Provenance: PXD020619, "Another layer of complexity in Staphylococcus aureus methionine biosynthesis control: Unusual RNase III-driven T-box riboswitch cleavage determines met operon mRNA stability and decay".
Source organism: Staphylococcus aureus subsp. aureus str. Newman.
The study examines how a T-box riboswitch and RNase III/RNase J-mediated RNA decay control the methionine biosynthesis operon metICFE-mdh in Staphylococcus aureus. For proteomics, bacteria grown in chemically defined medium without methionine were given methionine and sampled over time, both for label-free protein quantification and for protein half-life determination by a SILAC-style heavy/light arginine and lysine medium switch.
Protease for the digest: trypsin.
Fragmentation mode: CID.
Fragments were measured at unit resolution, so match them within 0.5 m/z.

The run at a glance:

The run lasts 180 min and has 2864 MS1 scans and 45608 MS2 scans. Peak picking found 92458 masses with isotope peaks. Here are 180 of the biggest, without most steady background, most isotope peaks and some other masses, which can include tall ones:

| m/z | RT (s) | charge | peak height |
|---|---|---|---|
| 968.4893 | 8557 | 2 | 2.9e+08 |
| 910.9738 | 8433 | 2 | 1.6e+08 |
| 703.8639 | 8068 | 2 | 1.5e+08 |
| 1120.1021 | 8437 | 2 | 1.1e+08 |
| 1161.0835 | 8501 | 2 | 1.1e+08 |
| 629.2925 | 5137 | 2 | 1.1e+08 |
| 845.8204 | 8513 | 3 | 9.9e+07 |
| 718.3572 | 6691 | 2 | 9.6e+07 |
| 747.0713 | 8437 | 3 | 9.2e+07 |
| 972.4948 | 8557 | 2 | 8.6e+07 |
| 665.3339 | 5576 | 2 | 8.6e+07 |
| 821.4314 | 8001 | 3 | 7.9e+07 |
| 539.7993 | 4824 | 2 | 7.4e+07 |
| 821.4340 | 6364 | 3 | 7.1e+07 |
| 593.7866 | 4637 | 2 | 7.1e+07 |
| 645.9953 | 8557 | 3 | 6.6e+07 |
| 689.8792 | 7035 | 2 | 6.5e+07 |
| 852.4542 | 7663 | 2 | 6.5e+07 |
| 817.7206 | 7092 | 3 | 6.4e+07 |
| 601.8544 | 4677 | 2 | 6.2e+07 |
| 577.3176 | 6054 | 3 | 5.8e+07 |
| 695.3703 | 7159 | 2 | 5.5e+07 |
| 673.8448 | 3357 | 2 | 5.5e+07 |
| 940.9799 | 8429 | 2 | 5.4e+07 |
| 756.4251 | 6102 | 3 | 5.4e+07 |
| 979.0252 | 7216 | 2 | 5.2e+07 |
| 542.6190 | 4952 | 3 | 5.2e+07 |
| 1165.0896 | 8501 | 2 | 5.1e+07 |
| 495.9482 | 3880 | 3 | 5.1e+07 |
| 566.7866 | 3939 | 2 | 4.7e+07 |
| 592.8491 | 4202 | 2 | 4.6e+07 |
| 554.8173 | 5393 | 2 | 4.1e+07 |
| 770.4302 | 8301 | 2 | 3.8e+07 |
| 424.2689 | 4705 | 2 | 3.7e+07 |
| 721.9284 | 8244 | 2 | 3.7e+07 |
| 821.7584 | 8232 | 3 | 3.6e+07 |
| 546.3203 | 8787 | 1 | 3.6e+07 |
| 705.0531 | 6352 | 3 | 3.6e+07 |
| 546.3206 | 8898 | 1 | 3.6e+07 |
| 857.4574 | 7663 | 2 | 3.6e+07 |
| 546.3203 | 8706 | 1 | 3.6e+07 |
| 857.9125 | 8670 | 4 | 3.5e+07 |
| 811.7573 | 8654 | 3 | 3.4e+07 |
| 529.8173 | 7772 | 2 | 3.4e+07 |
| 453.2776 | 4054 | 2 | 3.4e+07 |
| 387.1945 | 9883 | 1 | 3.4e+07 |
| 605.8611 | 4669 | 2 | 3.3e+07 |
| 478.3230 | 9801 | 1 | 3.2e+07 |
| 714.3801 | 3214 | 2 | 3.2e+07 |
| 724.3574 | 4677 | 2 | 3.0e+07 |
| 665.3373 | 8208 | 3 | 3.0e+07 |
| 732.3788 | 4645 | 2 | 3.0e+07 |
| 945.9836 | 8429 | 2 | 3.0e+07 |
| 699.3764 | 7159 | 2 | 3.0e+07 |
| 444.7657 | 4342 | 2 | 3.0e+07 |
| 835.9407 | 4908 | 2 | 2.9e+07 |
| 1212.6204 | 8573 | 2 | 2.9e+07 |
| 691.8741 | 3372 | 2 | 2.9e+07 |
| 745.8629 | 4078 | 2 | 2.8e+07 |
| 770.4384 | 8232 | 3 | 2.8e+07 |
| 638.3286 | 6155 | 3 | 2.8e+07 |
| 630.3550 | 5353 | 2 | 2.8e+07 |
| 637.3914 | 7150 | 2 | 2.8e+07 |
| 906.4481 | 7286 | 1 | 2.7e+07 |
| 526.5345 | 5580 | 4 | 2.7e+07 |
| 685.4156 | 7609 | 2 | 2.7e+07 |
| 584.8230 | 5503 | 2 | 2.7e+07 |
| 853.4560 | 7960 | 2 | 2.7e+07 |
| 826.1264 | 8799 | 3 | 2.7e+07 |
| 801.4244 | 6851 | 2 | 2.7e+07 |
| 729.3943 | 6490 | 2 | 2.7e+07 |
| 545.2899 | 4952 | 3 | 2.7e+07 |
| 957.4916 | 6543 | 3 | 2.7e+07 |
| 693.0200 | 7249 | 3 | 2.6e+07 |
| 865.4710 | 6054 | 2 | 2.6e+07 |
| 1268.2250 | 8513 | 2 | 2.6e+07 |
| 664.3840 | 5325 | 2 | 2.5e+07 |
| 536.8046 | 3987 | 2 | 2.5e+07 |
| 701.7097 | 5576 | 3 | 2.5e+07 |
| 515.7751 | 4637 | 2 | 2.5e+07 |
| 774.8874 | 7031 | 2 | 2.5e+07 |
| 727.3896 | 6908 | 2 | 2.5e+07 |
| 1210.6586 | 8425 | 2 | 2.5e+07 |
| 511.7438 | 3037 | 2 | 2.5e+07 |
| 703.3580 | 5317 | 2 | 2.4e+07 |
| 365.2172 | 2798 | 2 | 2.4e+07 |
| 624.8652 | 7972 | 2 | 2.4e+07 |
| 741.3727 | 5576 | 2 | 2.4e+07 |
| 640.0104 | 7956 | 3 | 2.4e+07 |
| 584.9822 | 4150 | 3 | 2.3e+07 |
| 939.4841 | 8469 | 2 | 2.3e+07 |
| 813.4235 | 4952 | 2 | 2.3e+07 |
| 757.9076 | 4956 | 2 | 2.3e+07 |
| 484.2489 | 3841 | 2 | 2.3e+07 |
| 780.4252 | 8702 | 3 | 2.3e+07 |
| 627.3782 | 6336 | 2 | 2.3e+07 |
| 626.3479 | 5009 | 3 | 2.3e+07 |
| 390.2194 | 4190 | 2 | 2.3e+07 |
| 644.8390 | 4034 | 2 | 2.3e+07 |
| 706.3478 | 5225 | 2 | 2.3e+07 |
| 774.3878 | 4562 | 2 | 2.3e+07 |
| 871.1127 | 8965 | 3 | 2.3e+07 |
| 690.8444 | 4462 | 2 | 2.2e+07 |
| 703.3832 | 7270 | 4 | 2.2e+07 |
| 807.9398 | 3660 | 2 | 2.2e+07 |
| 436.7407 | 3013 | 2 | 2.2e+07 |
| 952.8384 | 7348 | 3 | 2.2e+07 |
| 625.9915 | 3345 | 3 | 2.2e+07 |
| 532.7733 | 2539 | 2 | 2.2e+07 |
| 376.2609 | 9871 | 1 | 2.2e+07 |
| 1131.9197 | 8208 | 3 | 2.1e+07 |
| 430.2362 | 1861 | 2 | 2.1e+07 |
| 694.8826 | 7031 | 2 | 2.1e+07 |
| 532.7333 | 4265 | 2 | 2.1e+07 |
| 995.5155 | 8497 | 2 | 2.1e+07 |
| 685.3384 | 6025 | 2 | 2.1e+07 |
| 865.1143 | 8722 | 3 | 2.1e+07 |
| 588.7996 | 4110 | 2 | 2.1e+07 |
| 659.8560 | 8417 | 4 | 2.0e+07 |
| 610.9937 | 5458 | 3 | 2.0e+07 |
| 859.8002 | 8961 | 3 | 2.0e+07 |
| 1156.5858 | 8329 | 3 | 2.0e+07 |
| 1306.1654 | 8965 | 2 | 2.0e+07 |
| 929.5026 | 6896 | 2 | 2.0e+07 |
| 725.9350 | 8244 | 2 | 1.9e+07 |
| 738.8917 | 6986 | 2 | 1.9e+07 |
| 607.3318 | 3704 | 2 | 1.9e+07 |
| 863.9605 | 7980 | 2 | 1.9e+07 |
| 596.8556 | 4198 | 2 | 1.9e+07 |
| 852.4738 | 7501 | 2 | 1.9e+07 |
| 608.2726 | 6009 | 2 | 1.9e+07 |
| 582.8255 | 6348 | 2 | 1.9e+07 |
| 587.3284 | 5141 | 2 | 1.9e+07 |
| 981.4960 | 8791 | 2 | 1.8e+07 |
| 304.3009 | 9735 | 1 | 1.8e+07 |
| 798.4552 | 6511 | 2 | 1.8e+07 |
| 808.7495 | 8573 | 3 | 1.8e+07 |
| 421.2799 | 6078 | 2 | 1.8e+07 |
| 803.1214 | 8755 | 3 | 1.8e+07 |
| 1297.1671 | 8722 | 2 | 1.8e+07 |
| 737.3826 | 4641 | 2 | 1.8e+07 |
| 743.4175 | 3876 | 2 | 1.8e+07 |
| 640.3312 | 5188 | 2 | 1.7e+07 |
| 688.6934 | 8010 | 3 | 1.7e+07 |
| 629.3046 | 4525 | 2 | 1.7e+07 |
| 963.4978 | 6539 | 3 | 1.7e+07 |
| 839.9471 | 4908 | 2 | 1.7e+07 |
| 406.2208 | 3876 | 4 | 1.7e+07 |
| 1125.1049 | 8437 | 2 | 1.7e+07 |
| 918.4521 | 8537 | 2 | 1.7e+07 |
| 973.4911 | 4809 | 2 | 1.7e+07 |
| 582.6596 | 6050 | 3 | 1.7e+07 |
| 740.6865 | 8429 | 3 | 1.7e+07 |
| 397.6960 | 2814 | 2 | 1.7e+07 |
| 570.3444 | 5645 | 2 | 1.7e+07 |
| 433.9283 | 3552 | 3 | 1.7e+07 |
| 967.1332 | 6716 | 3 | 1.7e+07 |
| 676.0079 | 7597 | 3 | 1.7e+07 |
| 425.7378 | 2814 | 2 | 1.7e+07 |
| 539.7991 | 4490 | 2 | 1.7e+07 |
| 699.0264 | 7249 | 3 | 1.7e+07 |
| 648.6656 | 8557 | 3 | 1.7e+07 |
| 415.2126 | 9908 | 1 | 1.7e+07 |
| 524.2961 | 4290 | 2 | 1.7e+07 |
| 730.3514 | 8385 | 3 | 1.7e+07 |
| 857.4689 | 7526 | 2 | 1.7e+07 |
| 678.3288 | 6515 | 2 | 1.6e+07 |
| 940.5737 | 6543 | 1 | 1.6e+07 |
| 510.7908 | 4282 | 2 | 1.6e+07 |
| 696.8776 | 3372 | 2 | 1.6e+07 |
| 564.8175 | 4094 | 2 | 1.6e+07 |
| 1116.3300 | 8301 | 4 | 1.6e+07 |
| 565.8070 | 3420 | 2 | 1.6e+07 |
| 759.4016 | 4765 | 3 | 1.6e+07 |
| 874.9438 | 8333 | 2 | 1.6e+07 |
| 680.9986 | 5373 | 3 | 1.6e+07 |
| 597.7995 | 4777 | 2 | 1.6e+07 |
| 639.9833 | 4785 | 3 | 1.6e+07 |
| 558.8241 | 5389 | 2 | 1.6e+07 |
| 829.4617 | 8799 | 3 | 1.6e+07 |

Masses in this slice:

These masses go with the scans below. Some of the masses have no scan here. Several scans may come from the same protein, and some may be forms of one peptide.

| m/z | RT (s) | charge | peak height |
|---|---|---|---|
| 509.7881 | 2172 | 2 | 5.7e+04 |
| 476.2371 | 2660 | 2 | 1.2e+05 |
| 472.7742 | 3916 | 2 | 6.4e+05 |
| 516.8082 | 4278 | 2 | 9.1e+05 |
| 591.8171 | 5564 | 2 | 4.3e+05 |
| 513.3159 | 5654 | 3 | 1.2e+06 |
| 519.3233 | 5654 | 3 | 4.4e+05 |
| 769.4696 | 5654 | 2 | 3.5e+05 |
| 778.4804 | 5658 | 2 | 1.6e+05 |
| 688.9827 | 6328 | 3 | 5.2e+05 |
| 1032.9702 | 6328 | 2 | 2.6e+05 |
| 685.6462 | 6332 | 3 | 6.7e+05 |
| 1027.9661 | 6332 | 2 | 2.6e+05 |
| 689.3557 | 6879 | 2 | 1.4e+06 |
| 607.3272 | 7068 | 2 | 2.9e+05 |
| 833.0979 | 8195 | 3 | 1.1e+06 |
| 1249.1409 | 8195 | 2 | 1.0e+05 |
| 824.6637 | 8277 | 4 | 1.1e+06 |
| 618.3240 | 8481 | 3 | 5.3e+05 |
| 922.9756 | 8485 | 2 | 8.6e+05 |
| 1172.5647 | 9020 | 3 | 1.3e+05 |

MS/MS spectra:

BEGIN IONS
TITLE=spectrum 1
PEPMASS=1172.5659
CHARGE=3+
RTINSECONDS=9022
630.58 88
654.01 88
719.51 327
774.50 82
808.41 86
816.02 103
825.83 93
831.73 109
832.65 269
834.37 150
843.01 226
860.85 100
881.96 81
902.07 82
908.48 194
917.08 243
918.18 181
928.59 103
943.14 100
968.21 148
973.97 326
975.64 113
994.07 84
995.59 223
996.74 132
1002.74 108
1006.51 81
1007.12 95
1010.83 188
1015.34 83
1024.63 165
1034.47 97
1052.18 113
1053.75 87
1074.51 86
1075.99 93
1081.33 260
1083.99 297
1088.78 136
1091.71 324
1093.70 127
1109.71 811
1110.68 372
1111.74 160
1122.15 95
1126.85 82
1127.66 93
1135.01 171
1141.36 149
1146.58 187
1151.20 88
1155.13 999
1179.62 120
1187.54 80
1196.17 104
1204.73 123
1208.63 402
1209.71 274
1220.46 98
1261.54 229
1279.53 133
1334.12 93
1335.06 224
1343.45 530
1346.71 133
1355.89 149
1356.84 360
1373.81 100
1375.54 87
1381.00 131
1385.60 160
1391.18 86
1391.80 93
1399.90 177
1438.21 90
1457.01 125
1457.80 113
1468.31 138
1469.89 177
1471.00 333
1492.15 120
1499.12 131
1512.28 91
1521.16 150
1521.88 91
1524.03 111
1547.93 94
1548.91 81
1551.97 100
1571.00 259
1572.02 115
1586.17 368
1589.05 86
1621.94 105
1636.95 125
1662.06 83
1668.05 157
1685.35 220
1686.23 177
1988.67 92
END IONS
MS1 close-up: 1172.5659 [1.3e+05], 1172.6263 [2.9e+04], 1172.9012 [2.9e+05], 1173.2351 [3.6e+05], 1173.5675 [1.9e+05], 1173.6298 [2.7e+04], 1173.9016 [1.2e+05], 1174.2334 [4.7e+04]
Peak identities:
* 719.51 = y6
* 832.65 = y7 +I
* 995.59 = y8 +Y
* 1109.71 = y9 +N
* 1208.63 = y10 +V
* 1355.89 = y11 +F
* 1469.89 = y12 +N
* 1571.00 = y13 +T
* 928.59 = y16++ +TAI
* 1187.54 = b11
* 1547.93 = b14 +C[+57.0215]EA
* 774.50 = b14++
* 917.08 = b17++ +ITA
* 1081.33 = b20++ +ITN
* 1261.54 = b23++ +FVN
* 1457.01 = b26++ +YID
* 1521.16 = b27++ +Q
* 1685.35 = b30++ +ETV
* 1091.71 = y9-H2O
* 996.74 = y8 M+1
* 1110.68 = y9 M+1
* 1209.71 = y10 M+1
* 1548.91 = b14 M+1
* 1572.02 = y13 M+1
Sequence: LHPSFEGQGYAC[+57.0215]EAITAITNFVNYIDQETVK
Match confidence: firm
Source protein: Uncharacterized protein (NWMN_2580, A0A0H3KAX6)

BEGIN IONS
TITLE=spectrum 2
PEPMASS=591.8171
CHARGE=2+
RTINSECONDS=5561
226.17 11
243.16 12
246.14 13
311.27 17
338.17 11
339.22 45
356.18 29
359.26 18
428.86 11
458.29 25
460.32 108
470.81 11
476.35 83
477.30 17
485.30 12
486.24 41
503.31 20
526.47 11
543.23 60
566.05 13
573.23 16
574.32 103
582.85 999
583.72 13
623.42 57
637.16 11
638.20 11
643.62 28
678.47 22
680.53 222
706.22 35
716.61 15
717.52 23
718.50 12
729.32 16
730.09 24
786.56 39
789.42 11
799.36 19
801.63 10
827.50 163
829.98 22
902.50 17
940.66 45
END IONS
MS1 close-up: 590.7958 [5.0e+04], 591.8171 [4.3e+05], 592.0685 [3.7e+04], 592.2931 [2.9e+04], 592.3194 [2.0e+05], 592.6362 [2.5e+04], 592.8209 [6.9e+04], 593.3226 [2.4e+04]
Peak identities:
* 460.32 = y4
* 623.42 = y5 +Y
* 680.53 = y6 +G
* 827.50 = y7 +F
* 940.66 = y8 +L
* 356.18 = b3 +QNL
* 503.31 = b4 +F
* 339.22 = b3-NH3
* 486.24 = b4-NH3
* 543.23 = b5-NH3
* 582.85 = precursor-H2O++
Sequence: QNLFGYTLAR
Match confidence: firm
Source protein: Epimerase family protein SAV0769 (SAV0769, Q99VK8)

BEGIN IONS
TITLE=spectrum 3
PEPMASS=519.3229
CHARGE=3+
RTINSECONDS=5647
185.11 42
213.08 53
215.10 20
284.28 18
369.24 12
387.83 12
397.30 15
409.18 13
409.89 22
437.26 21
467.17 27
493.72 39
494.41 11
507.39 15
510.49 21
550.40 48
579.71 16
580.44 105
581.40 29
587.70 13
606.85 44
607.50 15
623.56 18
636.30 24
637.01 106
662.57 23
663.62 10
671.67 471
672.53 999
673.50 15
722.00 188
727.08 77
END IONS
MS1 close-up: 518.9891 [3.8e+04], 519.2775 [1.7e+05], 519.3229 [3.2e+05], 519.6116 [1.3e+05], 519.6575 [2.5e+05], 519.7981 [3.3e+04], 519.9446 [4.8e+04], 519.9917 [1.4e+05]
Peak identities:
* 409.89 = y7++
* 467.17 = y8++ +D
* 580.44 = y10++ +LL
* 637.01 = y11++ +I
* 672.53 = y12++ +A
* 722.00 = y13++ +V
* 213.08 = b2 +IV
* 510.49 = b5 +AIL
Sequence: IVAILLDTK[+8.0142]GPEIR[+10.0083]
Match confidence: firm
Source protein: Pyruvate kinase (pyk, Q99TG5)

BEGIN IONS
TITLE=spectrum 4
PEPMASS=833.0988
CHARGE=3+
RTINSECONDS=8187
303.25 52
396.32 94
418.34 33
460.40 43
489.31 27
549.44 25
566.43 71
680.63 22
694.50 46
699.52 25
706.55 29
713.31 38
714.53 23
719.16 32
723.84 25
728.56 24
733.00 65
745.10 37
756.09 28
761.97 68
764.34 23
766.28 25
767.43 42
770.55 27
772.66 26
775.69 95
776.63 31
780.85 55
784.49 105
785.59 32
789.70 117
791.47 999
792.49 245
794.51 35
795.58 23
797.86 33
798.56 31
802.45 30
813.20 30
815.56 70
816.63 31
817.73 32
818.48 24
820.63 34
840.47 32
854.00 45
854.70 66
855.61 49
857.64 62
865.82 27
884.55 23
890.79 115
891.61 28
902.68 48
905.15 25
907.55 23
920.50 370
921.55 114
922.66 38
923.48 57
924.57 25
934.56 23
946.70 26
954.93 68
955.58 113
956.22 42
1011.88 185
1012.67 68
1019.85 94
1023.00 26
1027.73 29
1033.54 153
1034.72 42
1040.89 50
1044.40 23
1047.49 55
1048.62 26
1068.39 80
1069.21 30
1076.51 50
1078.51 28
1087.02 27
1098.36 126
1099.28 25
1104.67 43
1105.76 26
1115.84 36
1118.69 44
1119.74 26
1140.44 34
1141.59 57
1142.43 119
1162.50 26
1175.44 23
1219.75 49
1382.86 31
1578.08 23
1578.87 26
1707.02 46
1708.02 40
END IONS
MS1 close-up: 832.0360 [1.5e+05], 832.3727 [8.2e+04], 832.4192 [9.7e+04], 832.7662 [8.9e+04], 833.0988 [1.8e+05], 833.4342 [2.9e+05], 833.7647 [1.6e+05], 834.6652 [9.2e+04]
Peak identities:
* 303.25 = y2 +QR
* 418.34 = y3 +D
* 694.50 = y5 +YI
* 791.47 = y6 +P
* 396.32 = y6++
* 920.50 = y7 +E
* 1033.54 = y8 +L
* 1104.67 = y9 +A
* 1219.75 = y10 +D
* 857.64 = y14++
* 1019.85 = y17++ +PNL
* 460.40 = b4
* 784.49 = b7 +PNL
* 733.00 = b13++
* 789.70 = b14++ +L
* 1707.02 = b15 +E
* 854.00 = b15++
* 1098.36 = b19++
* 767.43 = b7-NH3
* 785.59 = b7 M+1
* 792.49 = y6 M+1
* 921.55 = y7 M+1
* 1034.72 = y8 M+1
* 1105.76 = y9 M+1
* 1708.02 = b15 M+1
Sequence: AFKLPNLPYAYDALEPYIDQR
Match confidence: firm
Source protein: Superoxide dismutase [Mn/Fe] 2 (sodM, P66830)

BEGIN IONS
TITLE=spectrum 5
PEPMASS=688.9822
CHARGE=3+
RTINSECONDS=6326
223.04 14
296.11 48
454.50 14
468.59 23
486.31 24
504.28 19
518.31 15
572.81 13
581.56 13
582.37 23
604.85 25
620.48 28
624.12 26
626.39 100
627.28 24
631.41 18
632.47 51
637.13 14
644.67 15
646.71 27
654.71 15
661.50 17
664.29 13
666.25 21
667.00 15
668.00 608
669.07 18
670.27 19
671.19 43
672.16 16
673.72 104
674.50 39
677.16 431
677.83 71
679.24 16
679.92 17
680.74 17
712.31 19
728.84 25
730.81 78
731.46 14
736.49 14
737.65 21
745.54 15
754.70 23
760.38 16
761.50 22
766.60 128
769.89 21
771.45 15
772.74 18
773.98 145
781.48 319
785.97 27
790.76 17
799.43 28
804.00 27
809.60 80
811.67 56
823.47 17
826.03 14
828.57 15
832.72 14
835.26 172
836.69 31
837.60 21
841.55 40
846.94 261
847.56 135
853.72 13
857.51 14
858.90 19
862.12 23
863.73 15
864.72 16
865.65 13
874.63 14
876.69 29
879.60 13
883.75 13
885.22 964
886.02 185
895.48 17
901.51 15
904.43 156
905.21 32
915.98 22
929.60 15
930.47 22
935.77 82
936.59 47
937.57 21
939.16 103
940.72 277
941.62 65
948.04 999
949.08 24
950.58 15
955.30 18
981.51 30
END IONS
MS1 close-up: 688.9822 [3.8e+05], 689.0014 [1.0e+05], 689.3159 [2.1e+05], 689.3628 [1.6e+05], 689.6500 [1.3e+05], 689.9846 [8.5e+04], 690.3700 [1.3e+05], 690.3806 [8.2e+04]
Peak identities:
* 673.72 = y11++
* 730.81 = y12++ +D
* 781.48 = y13++ +T
* 846.94 = y14++ +M
* 904.43 = y15++ +D
* 948.04 = y16++ +S
* 940.72 = b17++
* 296.11 = y2-H2O
* 939.16 = y16-H2O++
* 626.39 = y16-H2O+++
Sequence: GISDMTDYFVVTHGNNER[+10.0083]
Match confidence: firm
Source protein: Ribosomal silencing factor RsfS (rsfS, A0A0H3K8T6)

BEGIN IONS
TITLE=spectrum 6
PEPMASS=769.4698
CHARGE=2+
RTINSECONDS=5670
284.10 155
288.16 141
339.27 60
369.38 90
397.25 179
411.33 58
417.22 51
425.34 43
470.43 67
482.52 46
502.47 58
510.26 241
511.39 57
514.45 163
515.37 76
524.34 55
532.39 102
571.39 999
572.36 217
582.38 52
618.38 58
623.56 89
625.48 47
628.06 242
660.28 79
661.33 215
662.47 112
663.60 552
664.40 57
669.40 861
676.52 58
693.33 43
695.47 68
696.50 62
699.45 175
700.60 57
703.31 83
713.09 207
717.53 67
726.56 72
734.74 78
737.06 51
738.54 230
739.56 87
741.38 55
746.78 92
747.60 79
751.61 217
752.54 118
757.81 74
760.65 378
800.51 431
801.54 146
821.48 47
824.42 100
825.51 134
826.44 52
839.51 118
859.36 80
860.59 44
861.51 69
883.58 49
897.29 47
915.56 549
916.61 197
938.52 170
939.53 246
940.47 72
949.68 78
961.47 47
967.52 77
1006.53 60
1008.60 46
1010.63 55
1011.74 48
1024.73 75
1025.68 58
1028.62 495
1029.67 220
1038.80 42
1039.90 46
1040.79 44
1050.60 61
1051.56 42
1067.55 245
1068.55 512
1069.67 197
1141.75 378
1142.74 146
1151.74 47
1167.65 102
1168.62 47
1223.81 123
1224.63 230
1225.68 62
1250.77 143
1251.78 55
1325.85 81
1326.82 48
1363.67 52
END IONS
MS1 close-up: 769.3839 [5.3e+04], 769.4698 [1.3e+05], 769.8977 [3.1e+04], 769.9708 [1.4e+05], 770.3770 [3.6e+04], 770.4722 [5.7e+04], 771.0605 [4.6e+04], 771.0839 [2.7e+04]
Against scan 3, the neutral mass is about 18.02 Da lighter. Recurring here: that scan's b5. Shifted by that mass, divided by the ion's charge: that scan's y11++ to 628.06, y12++ to 663.60, y13++ to 713.09.
Peak identities:
* 288.16 = y2 +IR
* 417.22 = y3 +E
* 514.45 = y4 +P
* 571.39 = y5 +G
* 699.45 = y6 +K
* 800.51 = y7 +T
* 915.56 = y8 +D
* 1028.62 = y9 +L
* 1141.75 = y10 +L
* 628.06 = y11++ +I
* 1325.85 = y12 +A
* 663.60 = y12++
* 713.09 = y13++ +V
* 284.10 = b3 +IVA
* 397.25 = b4 +I
* 510.26 = b5 +L
* 623.56 = b6 +L
* 738.54 = b7 +D
* 839.51 = b8 +T
* 1024.73 = b10 +KG
* 1250.77 = b12 +PE
* 1010.63 = y9-H2O
* 821.48 = b8-H2O
* 949.68 = b9-H2O
* 369.38 = a4
* 760.65 = precursor-H2O++
* 511.39 = b5 M+1
* 515.37 = y4 M+1
* 572.36 = y5 M+1
* 700.60 = y6 M+1
* 739.56 = b7 M+1
* 801.54 = y7 M+1
* 916.61 = y8 M+1
* 1025.68 = b10 M+1
* 1029.67 = y9 M+1
* 1142.74 = y10 M+1
* 1251.78 = b12 M+1
* 1326.82 = y12 M+1
Sequence: IVAILLDTKGPEIR
Match confidence: firm
Source protein: Pyruvate kinase (pyk, Q99TG5)

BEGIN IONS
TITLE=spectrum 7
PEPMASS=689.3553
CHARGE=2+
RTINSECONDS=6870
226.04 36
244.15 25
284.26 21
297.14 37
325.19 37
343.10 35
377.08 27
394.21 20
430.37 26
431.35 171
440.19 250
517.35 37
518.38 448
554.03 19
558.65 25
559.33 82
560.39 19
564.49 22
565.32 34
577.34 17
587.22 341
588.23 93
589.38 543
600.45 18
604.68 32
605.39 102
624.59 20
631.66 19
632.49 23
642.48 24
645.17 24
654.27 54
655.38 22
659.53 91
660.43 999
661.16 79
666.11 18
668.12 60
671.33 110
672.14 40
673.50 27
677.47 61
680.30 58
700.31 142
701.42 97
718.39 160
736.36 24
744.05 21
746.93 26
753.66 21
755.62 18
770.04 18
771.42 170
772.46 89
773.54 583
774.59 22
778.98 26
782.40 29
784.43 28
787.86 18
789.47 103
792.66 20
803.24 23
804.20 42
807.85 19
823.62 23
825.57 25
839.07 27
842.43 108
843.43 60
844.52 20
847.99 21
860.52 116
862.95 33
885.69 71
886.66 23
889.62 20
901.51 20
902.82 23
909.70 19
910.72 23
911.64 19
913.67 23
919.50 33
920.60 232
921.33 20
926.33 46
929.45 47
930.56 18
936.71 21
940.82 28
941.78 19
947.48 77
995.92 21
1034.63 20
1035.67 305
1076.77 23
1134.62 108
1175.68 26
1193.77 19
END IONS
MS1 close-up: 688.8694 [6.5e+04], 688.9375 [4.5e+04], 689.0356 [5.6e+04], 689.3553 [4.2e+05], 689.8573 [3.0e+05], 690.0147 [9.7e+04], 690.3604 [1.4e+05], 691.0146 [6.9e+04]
Peak identities:
* 284.26 = y2 +VR[+10.0083]
* 431.35 = y3 +F
* 518.38 = y4 +S
* 589.38 = y5 +A
* 660.43 = y6 +A
* 773.54 = y7 +I
* 920.60 = y8 +F
* 1035.67 = y9 +D
* 1134.62 = y10 +V
* 244.15 = b2 +EN
* 605.39 = b5 +VDF
* 718.39 = b6 +I
* 789.47 = b7 +A
* 860.52 = b8 +A
* 947.48 = b9 +S
* 642.48 = y6-H2O
* 325.19 = b3-H2O
* 440.19 = b4-H2O
* 587.22 = b5-H2O
* 700.31 = b6-H2O
* 771.42 = b7-H2O
* 842.43 = b8-H2O
* 929.45 = b9-H2O
* 1175.68 = b11-H2O
* 919.50 = a9
* 774.59 = y7 M+1
Sequence: ENVDFIAASFVR[+10.0083]
Match confidence: firm
Source protein: Pyruvate kinase (pyk, Q99TG5)

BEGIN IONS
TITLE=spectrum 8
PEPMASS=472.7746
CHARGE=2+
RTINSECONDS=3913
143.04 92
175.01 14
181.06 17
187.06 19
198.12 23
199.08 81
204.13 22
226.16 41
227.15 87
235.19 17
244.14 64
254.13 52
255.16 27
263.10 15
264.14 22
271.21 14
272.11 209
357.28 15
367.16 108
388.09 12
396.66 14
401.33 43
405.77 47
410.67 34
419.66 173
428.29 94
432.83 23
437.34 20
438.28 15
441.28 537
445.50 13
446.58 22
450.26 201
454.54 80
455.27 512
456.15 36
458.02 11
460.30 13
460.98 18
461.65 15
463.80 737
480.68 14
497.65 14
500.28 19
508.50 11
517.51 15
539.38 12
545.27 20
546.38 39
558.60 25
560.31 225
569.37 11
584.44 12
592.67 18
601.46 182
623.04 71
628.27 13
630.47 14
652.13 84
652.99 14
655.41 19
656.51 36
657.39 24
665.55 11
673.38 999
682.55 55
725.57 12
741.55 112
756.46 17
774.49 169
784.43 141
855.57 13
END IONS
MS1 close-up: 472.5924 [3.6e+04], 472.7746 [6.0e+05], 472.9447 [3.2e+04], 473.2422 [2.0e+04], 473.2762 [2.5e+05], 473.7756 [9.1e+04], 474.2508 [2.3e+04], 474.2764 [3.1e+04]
Peak identities:
* 204.13 = y2 +NA
* 560.31 = y5 +DKI
* 673.38 = y6 +I
* 774.49 = y7 +T
* 272.11 = b2 +[+57.0215]-LT
* 741.55 = b6
* 656.51 = y6-NH3
* 254.13 = b2-H2O
* 367.16 = b3-H2O
* 143.04 = a1
* 244.14 = a2
* 428.29 = y4-NH3 or b7++
* 463.80 = precursor-H2O++
Sequence: [+57.0215]-LTIDKINA
Match confidence: tentative
Source protein: Large ribosomal subunit protein bL21 (rplU, A6QHI9), if the peptide is right

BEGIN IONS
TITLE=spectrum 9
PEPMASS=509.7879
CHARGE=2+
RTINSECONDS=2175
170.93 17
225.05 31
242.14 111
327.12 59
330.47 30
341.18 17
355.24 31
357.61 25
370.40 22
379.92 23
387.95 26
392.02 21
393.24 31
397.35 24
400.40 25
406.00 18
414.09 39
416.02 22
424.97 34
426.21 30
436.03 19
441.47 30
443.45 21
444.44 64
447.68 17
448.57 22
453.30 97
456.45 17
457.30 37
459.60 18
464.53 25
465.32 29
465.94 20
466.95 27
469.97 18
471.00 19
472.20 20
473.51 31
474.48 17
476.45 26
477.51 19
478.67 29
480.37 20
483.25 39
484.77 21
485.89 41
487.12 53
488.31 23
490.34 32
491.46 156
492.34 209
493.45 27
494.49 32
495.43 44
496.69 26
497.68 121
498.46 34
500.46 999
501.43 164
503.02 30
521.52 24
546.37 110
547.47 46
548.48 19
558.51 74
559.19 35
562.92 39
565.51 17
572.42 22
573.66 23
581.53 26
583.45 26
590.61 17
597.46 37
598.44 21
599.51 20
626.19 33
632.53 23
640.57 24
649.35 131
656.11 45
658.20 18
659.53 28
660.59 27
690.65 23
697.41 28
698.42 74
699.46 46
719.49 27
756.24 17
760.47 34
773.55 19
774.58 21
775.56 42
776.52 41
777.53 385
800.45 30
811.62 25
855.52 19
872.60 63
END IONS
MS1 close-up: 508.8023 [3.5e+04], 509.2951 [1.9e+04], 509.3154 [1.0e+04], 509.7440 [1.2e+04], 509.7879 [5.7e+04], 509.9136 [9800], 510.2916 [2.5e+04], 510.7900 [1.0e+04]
Peak identities:
* 393.24 = y3 +FVK
* 649.35 = y5 +QQ
* 777.53 = y6 +Q
* 453.30 = y7++ +Q
* 242.14 = b2 +IQ
* 872.60 = b7
* 500.46 = precursor-H2O++
Sequence: IQQQQFVK
Match confidence: firm
Source protein: Uncharacterized protein (NWMN_2092, A0A0H3K9U1)

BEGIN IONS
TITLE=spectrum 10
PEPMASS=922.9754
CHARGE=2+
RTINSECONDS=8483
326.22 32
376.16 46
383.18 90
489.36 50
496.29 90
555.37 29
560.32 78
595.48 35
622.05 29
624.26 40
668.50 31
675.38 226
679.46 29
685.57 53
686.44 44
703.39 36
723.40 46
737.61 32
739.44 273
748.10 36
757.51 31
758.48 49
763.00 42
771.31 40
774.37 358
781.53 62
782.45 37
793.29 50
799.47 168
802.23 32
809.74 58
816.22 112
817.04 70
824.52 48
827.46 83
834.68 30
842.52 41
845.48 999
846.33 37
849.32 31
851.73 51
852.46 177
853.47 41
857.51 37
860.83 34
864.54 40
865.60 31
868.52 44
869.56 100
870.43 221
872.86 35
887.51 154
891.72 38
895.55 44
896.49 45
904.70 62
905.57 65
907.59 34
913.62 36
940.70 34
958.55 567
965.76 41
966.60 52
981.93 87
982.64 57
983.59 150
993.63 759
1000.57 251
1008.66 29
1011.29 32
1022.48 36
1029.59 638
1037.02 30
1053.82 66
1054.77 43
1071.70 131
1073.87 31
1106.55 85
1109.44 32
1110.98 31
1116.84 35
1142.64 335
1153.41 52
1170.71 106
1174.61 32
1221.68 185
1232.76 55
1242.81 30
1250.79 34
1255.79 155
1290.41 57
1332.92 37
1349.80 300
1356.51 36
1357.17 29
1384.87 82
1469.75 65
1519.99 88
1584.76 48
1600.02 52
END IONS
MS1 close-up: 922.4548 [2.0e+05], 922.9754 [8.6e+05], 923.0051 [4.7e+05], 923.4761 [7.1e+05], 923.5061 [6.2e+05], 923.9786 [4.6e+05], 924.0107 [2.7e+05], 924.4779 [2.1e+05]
Peak identities:
* 376.16 = y3 +DNK
* 489.36 = y4 +I
* 560.32 = y5 +A
* 675.38 = y6 +D
* 774.37 = y7 +V
* 845.48 = y8 +A
* 958.55 = y9 +I
* 1029.59 = y10 +A
* 1142.64 = y11 +L
* 1255.79 = y12 +L
* 1384.87 = y13 +E
* 1600.02 = y15 +SQ
* 857.51 = y16++ +N
* 703.39 = b6
* 887.51 = b8 +LA
* 1000.57 = b9 +I
* 1071.70 = b10 +A
* 1170.71 = b11 +V
* 1469.75 = b14 +DAI
* 1584.76 = b15 +D
* 827.46 = y8-H2O
* 799.47 = b7-NH3
* 869.56 = b8-H2O
* 870.43 = b8-NH3
* 982.64 = b9-H2O
* 983.59 = b9-NH3
* 846.33 = y8 M+1
Sequence: MNSQELLAIAVDAIDNK
Match confidence: firm
Source protein: Ribosomal silencing factor RsfS (rsfS, A0A0H3K8T6)

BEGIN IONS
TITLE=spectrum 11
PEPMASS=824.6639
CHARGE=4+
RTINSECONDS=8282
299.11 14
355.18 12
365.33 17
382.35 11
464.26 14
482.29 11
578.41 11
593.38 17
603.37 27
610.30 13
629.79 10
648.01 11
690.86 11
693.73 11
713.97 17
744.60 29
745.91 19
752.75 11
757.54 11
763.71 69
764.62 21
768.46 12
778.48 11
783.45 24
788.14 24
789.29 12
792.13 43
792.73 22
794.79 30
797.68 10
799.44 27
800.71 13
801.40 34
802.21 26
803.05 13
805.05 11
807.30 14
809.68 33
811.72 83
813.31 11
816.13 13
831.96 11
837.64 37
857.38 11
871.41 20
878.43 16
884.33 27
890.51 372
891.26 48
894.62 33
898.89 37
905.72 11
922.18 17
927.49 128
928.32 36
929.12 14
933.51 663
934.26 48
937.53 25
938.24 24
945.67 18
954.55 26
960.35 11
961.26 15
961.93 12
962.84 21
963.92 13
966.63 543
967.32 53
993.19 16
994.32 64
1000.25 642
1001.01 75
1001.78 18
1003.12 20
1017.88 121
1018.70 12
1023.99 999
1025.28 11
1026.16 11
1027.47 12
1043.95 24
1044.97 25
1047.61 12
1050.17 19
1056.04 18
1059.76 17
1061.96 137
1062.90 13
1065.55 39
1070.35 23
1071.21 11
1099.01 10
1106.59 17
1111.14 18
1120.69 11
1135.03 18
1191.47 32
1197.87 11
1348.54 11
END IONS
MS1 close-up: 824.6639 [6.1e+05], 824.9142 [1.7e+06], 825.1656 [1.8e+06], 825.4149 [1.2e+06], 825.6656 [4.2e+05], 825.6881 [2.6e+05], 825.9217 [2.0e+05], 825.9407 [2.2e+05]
Peak identities:
* 603.37 = y5
* 744.60 = y13++
* 937.53 = y17++
* 1070.35 = y19++ +HQ
* 890.51 = y24+++
* 933.51 = y25+++ +E
* 966.63 = y26+++ +V
* 1000.25 = y27+++ +T
* 1023.99 = y28+++ +A
* 811.72 = b15++
* 1061.96 = y29+++ or y19-NH3++
Sequence: LNATVEGTELEHQSLADMIANLDKVPEAMR
Match confidence: firm
Source protein: Superoxide dismutase [Mn/Fe] 2 (sodM, P66830)

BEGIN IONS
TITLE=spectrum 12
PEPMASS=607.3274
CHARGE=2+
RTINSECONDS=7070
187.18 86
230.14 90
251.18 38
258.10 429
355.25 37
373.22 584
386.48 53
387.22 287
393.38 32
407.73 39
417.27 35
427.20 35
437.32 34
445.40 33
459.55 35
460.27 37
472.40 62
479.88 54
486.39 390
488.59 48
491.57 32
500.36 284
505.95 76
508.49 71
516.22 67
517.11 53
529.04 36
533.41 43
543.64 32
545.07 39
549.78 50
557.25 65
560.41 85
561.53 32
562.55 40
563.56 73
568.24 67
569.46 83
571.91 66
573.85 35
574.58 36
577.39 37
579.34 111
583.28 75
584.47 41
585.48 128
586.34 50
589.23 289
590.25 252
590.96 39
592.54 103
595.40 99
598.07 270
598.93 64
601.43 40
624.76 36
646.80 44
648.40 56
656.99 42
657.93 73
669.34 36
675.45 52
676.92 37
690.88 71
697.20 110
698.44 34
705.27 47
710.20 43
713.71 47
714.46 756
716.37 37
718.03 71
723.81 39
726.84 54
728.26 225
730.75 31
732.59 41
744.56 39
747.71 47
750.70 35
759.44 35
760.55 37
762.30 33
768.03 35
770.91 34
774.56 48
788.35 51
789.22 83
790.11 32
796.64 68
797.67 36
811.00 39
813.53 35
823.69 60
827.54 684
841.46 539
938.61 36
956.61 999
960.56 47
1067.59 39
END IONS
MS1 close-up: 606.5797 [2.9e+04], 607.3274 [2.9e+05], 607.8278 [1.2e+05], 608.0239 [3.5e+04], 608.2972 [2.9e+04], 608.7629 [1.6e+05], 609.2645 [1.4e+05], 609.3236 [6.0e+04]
Peak identities:
* 373.22 = y3 +PEK
* 486.39 = y4 +L
* 601.43 = y5 +D
* 714.46 = y6 +L
* 827.54 = y7 +L
* 956.61 = y8 +E
* 258.10 = b2 +AW
* 387.22 = b3 +E
* 500.36 = b4 +L
* 728.26 = b6 +LD
* 841.46 = b7 +L
* 1067.59 = b9 +PE
* 355.25 = y3-H2O
* 595.40 = b5-H2O
* 230.14 = a2
* 472.40 = a4
* 585.48 = a5
Sequence: AWELLDLPEK
Match confidence: firm
Source protein: Uncharacterized protein (NWMN_0910, A0A0H3KC04)

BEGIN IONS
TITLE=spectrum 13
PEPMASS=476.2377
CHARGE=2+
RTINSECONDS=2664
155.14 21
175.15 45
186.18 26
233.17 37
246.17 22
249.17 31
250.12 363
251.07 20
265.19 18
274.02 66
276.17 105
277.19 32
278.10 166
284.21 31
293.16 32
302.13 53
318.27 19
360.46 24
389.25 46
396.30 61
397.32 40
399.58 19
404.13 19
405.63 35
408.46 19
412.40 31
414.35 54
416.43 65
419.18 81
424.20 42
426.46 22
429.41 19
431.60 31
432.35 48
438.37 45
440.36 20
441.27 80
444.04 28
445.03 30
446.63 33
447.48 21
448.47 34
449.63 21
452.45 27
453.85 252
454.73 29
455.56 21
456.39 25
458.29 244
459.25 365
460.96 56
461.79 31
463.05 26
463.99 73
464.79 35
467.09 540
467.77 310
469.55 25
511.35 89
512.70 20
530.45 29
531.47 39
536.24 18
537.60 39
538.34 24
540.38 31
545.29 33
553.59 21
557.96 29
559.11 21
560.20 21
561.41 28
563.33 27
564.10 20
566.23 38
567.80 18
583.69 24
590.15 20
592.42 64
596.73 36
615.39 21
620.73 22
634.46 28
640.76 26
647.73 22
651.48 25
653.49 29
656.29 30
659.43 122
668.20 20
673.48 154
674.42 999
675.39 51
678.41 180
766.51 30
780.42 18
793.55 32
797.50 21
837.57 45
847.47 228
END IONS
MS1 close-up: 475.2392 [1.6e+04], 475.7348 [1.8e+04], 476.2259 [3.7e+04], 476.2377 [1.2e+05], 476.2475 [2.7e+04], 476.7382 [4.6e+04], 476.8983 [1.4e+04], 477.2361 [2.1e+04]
Peak identities:
* 155.14 = y1 +K[+8.0142]
* 284.21 = y2 +E
* 511.35 = y4 +NI
* 674.42 = y5 +Y
* 419.18 = y6++ +Y
* 278.10 = b2 +NY
* 441.27 = b3 +Y
* 797.50 = b6 +NIE
* 424.20 = b3-NH3
* 250.12 = a2
* 467.09 = precursor-H2O++
* 675.39 = y5 M+1
Sequence: NYYNIEK[+8.0142]
Match confidence: firm
Source protein: Ribosomal silencing factor RsfS (rsfS, A0A0H3K8T6)

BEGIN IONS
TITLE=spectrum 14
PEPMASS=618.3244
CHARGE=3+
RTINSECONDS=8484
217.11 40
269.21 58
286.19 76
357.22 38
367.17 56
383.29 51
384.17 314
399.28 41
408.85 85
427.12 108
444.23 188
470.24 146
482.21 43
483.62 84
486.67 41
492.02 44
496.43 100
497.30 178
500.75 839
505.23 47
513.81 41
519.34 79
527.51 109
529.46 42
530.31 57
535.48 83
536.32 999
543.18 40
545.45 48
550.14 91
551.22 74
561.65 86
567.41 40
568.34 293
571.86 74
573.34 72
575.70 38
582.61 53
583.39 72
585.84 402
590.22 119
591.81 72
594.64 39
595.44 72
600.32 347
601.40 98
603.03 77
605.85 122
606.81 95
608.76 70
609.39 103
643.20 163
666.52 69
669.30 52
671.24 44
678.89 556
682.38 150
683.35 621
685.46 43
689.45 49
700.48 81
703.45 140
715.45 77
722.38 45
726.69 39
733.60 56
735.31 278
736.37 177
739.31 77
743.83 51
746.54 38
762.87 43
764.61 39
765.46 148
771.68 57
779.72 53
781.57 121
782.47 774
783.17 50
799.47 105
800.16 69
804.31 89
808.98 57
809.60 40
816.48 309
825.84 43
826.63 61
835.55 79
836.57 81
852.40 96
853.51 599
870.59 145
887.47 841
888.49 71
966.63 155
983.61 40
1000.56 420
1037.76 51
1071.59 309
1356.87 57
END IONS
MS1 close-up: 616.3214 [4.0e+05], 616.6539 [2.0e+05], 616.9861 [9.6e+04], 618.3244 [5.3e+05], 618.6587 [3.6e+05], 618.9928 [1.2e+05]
Compared with scan 10, the neutral mass is about 8.02 Da heavier. Recurring here: scan 10's b6, b8, b9 and b10. Shifted by that mass: that scan's y3 to 384.17, y4 to 497.30, y5 to 568.34, y6 to 683.35, y7 to 782.47.
Peak identities:
* 269.21 = y2 +NK[+8.0142]
* 384.17 = y3 +D
* 497.30 = y4 +I
* 568.34 = y5 +A
* 683.35 = y6 +D
* 782.47 = y7 +V
* 853.51 = y8 +A
* 427.12 = y8++
* 966.63 = y9 +I
* 483.62 = y9++
* 1037.76 = y10 +A
* 519.34 = y10++
* 804.31 = y15++
* 590.22 = b5
* 703.45 = b6 +L
* 816.48 = b7 +L
* 408.85 = b7++
* 887.47 = b8 +A
* 1000.56 = b9 +I
* 500.75 = b9++
* 1071.59 = b10 +A
* 536.32 = b10++
* 585.84 = b11++ +V
* 643.20 = b12++ +D
* 1356.87 = b13 +A
* 678.89 = b13++
* 735.31 = b14++ +I
* 367.17 = y3-NH3
* 765.46 = y7-NH3
* 799.47 = b7-NH3
* 527.51 = b10-H2O++
* 444.23 = b8++ or b4-NH3
* 888.49 = b8 M+1
Sequence: MNSQELLAIAVDAIDNK[+8.0142]
Match confidence: firm
Source protein: Ribosomal silencing factor RsfS (rsfS, A0A0H3K8T6)

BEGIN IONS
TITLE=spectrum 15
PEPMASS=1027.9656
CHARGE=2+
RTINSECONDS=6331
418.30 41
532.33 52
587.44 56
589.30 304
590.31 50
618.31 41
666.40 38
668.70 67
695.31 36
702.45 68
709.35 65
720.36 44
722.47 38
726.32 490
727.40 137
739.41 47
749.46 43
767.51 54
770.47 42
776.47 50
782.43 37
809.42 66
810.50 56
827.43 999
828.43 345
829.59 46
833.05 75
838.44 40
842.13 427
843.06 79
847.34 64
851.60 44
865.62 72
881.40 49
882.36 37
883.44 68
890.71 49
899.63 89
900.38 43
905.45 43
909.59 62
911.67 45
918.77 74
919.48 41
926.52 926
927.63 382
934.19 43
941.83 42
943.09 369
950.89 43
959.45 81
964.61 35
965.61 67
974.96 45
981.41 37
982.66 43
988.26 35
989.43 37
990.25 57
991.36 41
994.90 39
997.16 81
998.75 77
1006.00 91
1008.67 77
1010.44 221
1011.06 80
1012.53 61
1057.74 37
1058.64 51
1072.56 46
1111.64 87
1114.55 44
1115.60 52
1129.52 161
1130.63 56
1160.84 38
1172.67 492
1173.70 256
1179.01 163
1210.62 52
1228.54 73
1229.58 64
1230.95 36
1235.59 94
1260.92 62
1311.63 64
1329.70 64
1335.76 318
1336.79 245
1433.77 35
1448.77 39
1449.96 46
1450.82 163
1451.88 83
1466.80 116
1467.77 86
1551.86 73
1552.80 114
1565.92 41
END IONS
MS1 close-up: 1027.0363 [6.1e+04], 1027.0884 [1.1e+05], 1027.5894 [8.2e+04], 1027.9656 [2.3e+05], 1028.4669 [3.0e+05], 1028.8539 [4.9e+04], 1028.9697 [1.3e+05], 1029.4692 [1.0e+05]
Relative to scan 5, the neutral mass is about 10.01 Da lighter. Moved by the same mass, divided by the ion's charge: scan 5's y13++ to 776.47, y14++ to 842.13, y15++ to 899.63, y16++ to 943.09.
Peak identities:
* 418.30 = y3 +NER
* 532.33 = y4 +N
* 589.30 = y5 +G
* 726.32 = y6 +H
* 827.43 = y7 +T
* 926.52 = y8 +V
* 1172.67 = y10 +FV
* 1335.76 = y11 +Y
* 1450.82 = y12 +D
* 1551.86 = y13 +T
* 776.47 = y13++
* 842.13 = y14++ +M
* 899.63 = y15++ +D
* 943.09 = y16++ +S
* 720.36 = b7
* 883.44 = b8 +Y
* 1129.52 = b10 +FV
* 1228.54 = b11 +V
* 1329.70 = b12 +T
* 1466.80 = b13 +H
* 709.35 = y6-NH3
* 809.42 = y7-H2O
* 1433.77 = y12-NH3
* 1012.53 = b9-H2O
* 1111.64 = b10-H2O
* 1210.62 = b11-H2O
* 1311.63 = b12-H2O
* 1448.77 = b13-H2O
* 590.31 = y5 M+1
* 727.40 = y6 M+1
* 828.43 = y7 M+1
* 927.63 = y8 M+1
* 1130.63 = b10 M+1
* 1173.70 = y10 M+1
* 1229.58 = b11 M+1
* 1336.79 = y11 M+1
* 1451.88 = y12 M+1
* 1467.77 = b13 M+1
Sequence: GISDMTDYFVVTHGNNER
Match confidence: firm
Source protein: Ribosomal silencing factor RsfS (rsfS, A0A0H3K8T6)

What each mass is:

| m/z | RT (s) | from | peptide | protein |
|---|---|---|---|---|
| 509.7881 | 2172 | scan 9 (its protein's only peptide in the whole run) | IQQQQFVK | Uncharacterized protein (A0A0H3K9U1) (rests on one peptide) |
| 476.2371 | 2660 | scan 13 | NYYNIEK[+8.0142] | rsfS |
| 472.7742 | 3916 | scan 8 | [+57.0215]-LTIDKINA (uncertain) | rplU, if the peptide is right |
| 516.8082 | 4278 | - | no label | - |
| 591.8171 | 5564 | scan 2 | QNLFGYTLAR | SAV0769 |
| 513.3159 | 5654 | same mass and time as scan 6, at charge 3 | IVAILLDTKGPEIR | pyk |
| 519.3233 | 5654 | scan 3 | IVAILLDTK[+8.0142]GPEIR[+10.0083] | pyk |
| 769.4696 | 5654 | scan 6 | IVAILLDTKGPEIR | pyk |
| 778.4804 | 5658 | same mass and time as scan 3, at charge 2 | IVAILLDTK[+8.0142]GPEIR[+10.0083] | pyk |
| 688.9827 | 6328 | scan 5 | GISDMTDYFVVTHGNNER[+10.0083] | rsfS |
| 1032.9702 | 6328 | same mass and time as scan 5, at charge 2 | GISDMTDYFVVTHGNNER[+10.0083] | rsfS |
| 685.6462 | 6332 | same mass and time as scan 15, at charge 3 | GISDMTDYFVVTHGNNER | rsfS |
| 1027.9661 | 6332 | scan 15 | GISDMTDYFVVTHGNNER | rsfS |
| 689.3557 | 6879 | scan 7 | ENVDFIAASFVR[+10.0083] | pyk |
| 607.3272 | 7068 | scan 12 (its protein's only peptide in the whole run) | AWELLDLPEK | Uncharacterized protein (A0A0H3KC04) (rests on one peptide) |
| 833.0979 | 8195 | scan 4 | AFKLPNLPYAYDALEPYIDQR | sodM |
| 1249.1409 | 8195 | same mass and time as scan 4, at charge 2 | AFKLPNLPYAYDALEPYIDQR | sodM |
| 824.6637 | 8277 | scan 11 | LNATVEGTELEHQSLADMIANLDKVPEAMR | sodM |
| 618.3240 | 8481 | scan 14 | MNSQELLAIAVDAIDNK[+8.0142] | rsfS |
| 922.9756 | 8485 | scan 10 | MNSQELLAIAVDAIDNK | rsfS |
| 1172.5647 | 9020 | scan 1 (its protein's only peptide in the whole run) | LHPSFEGQGYAC[+57.0215]EAITAITNFVNYIDQETVK | Uncharacterized protein (A0A0H3KAX6) (rests on one peptide) |

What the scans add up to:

- Scans 3, 6 and 7: 2 peptides of Pyruvate kinase (pyk, Q99TG5). These scans cover residues 60-73 and 184-195 of its 585 residues.
- Scans 4 and 11: 2 peptides of Superoxide dismutase [Mn/Fe] 2 (sodM, P66830). These scans cover residues 2-22 and 39-68 of its 199 residues.
- Scans 5, 10, 13, 14 and 15: 3 peptides of Ribosomal silencing factor RsfS (rsfS, A0A0H3K8T6). These scans cover residues 1-17, 29-46 and 96-102 of its 117 residues.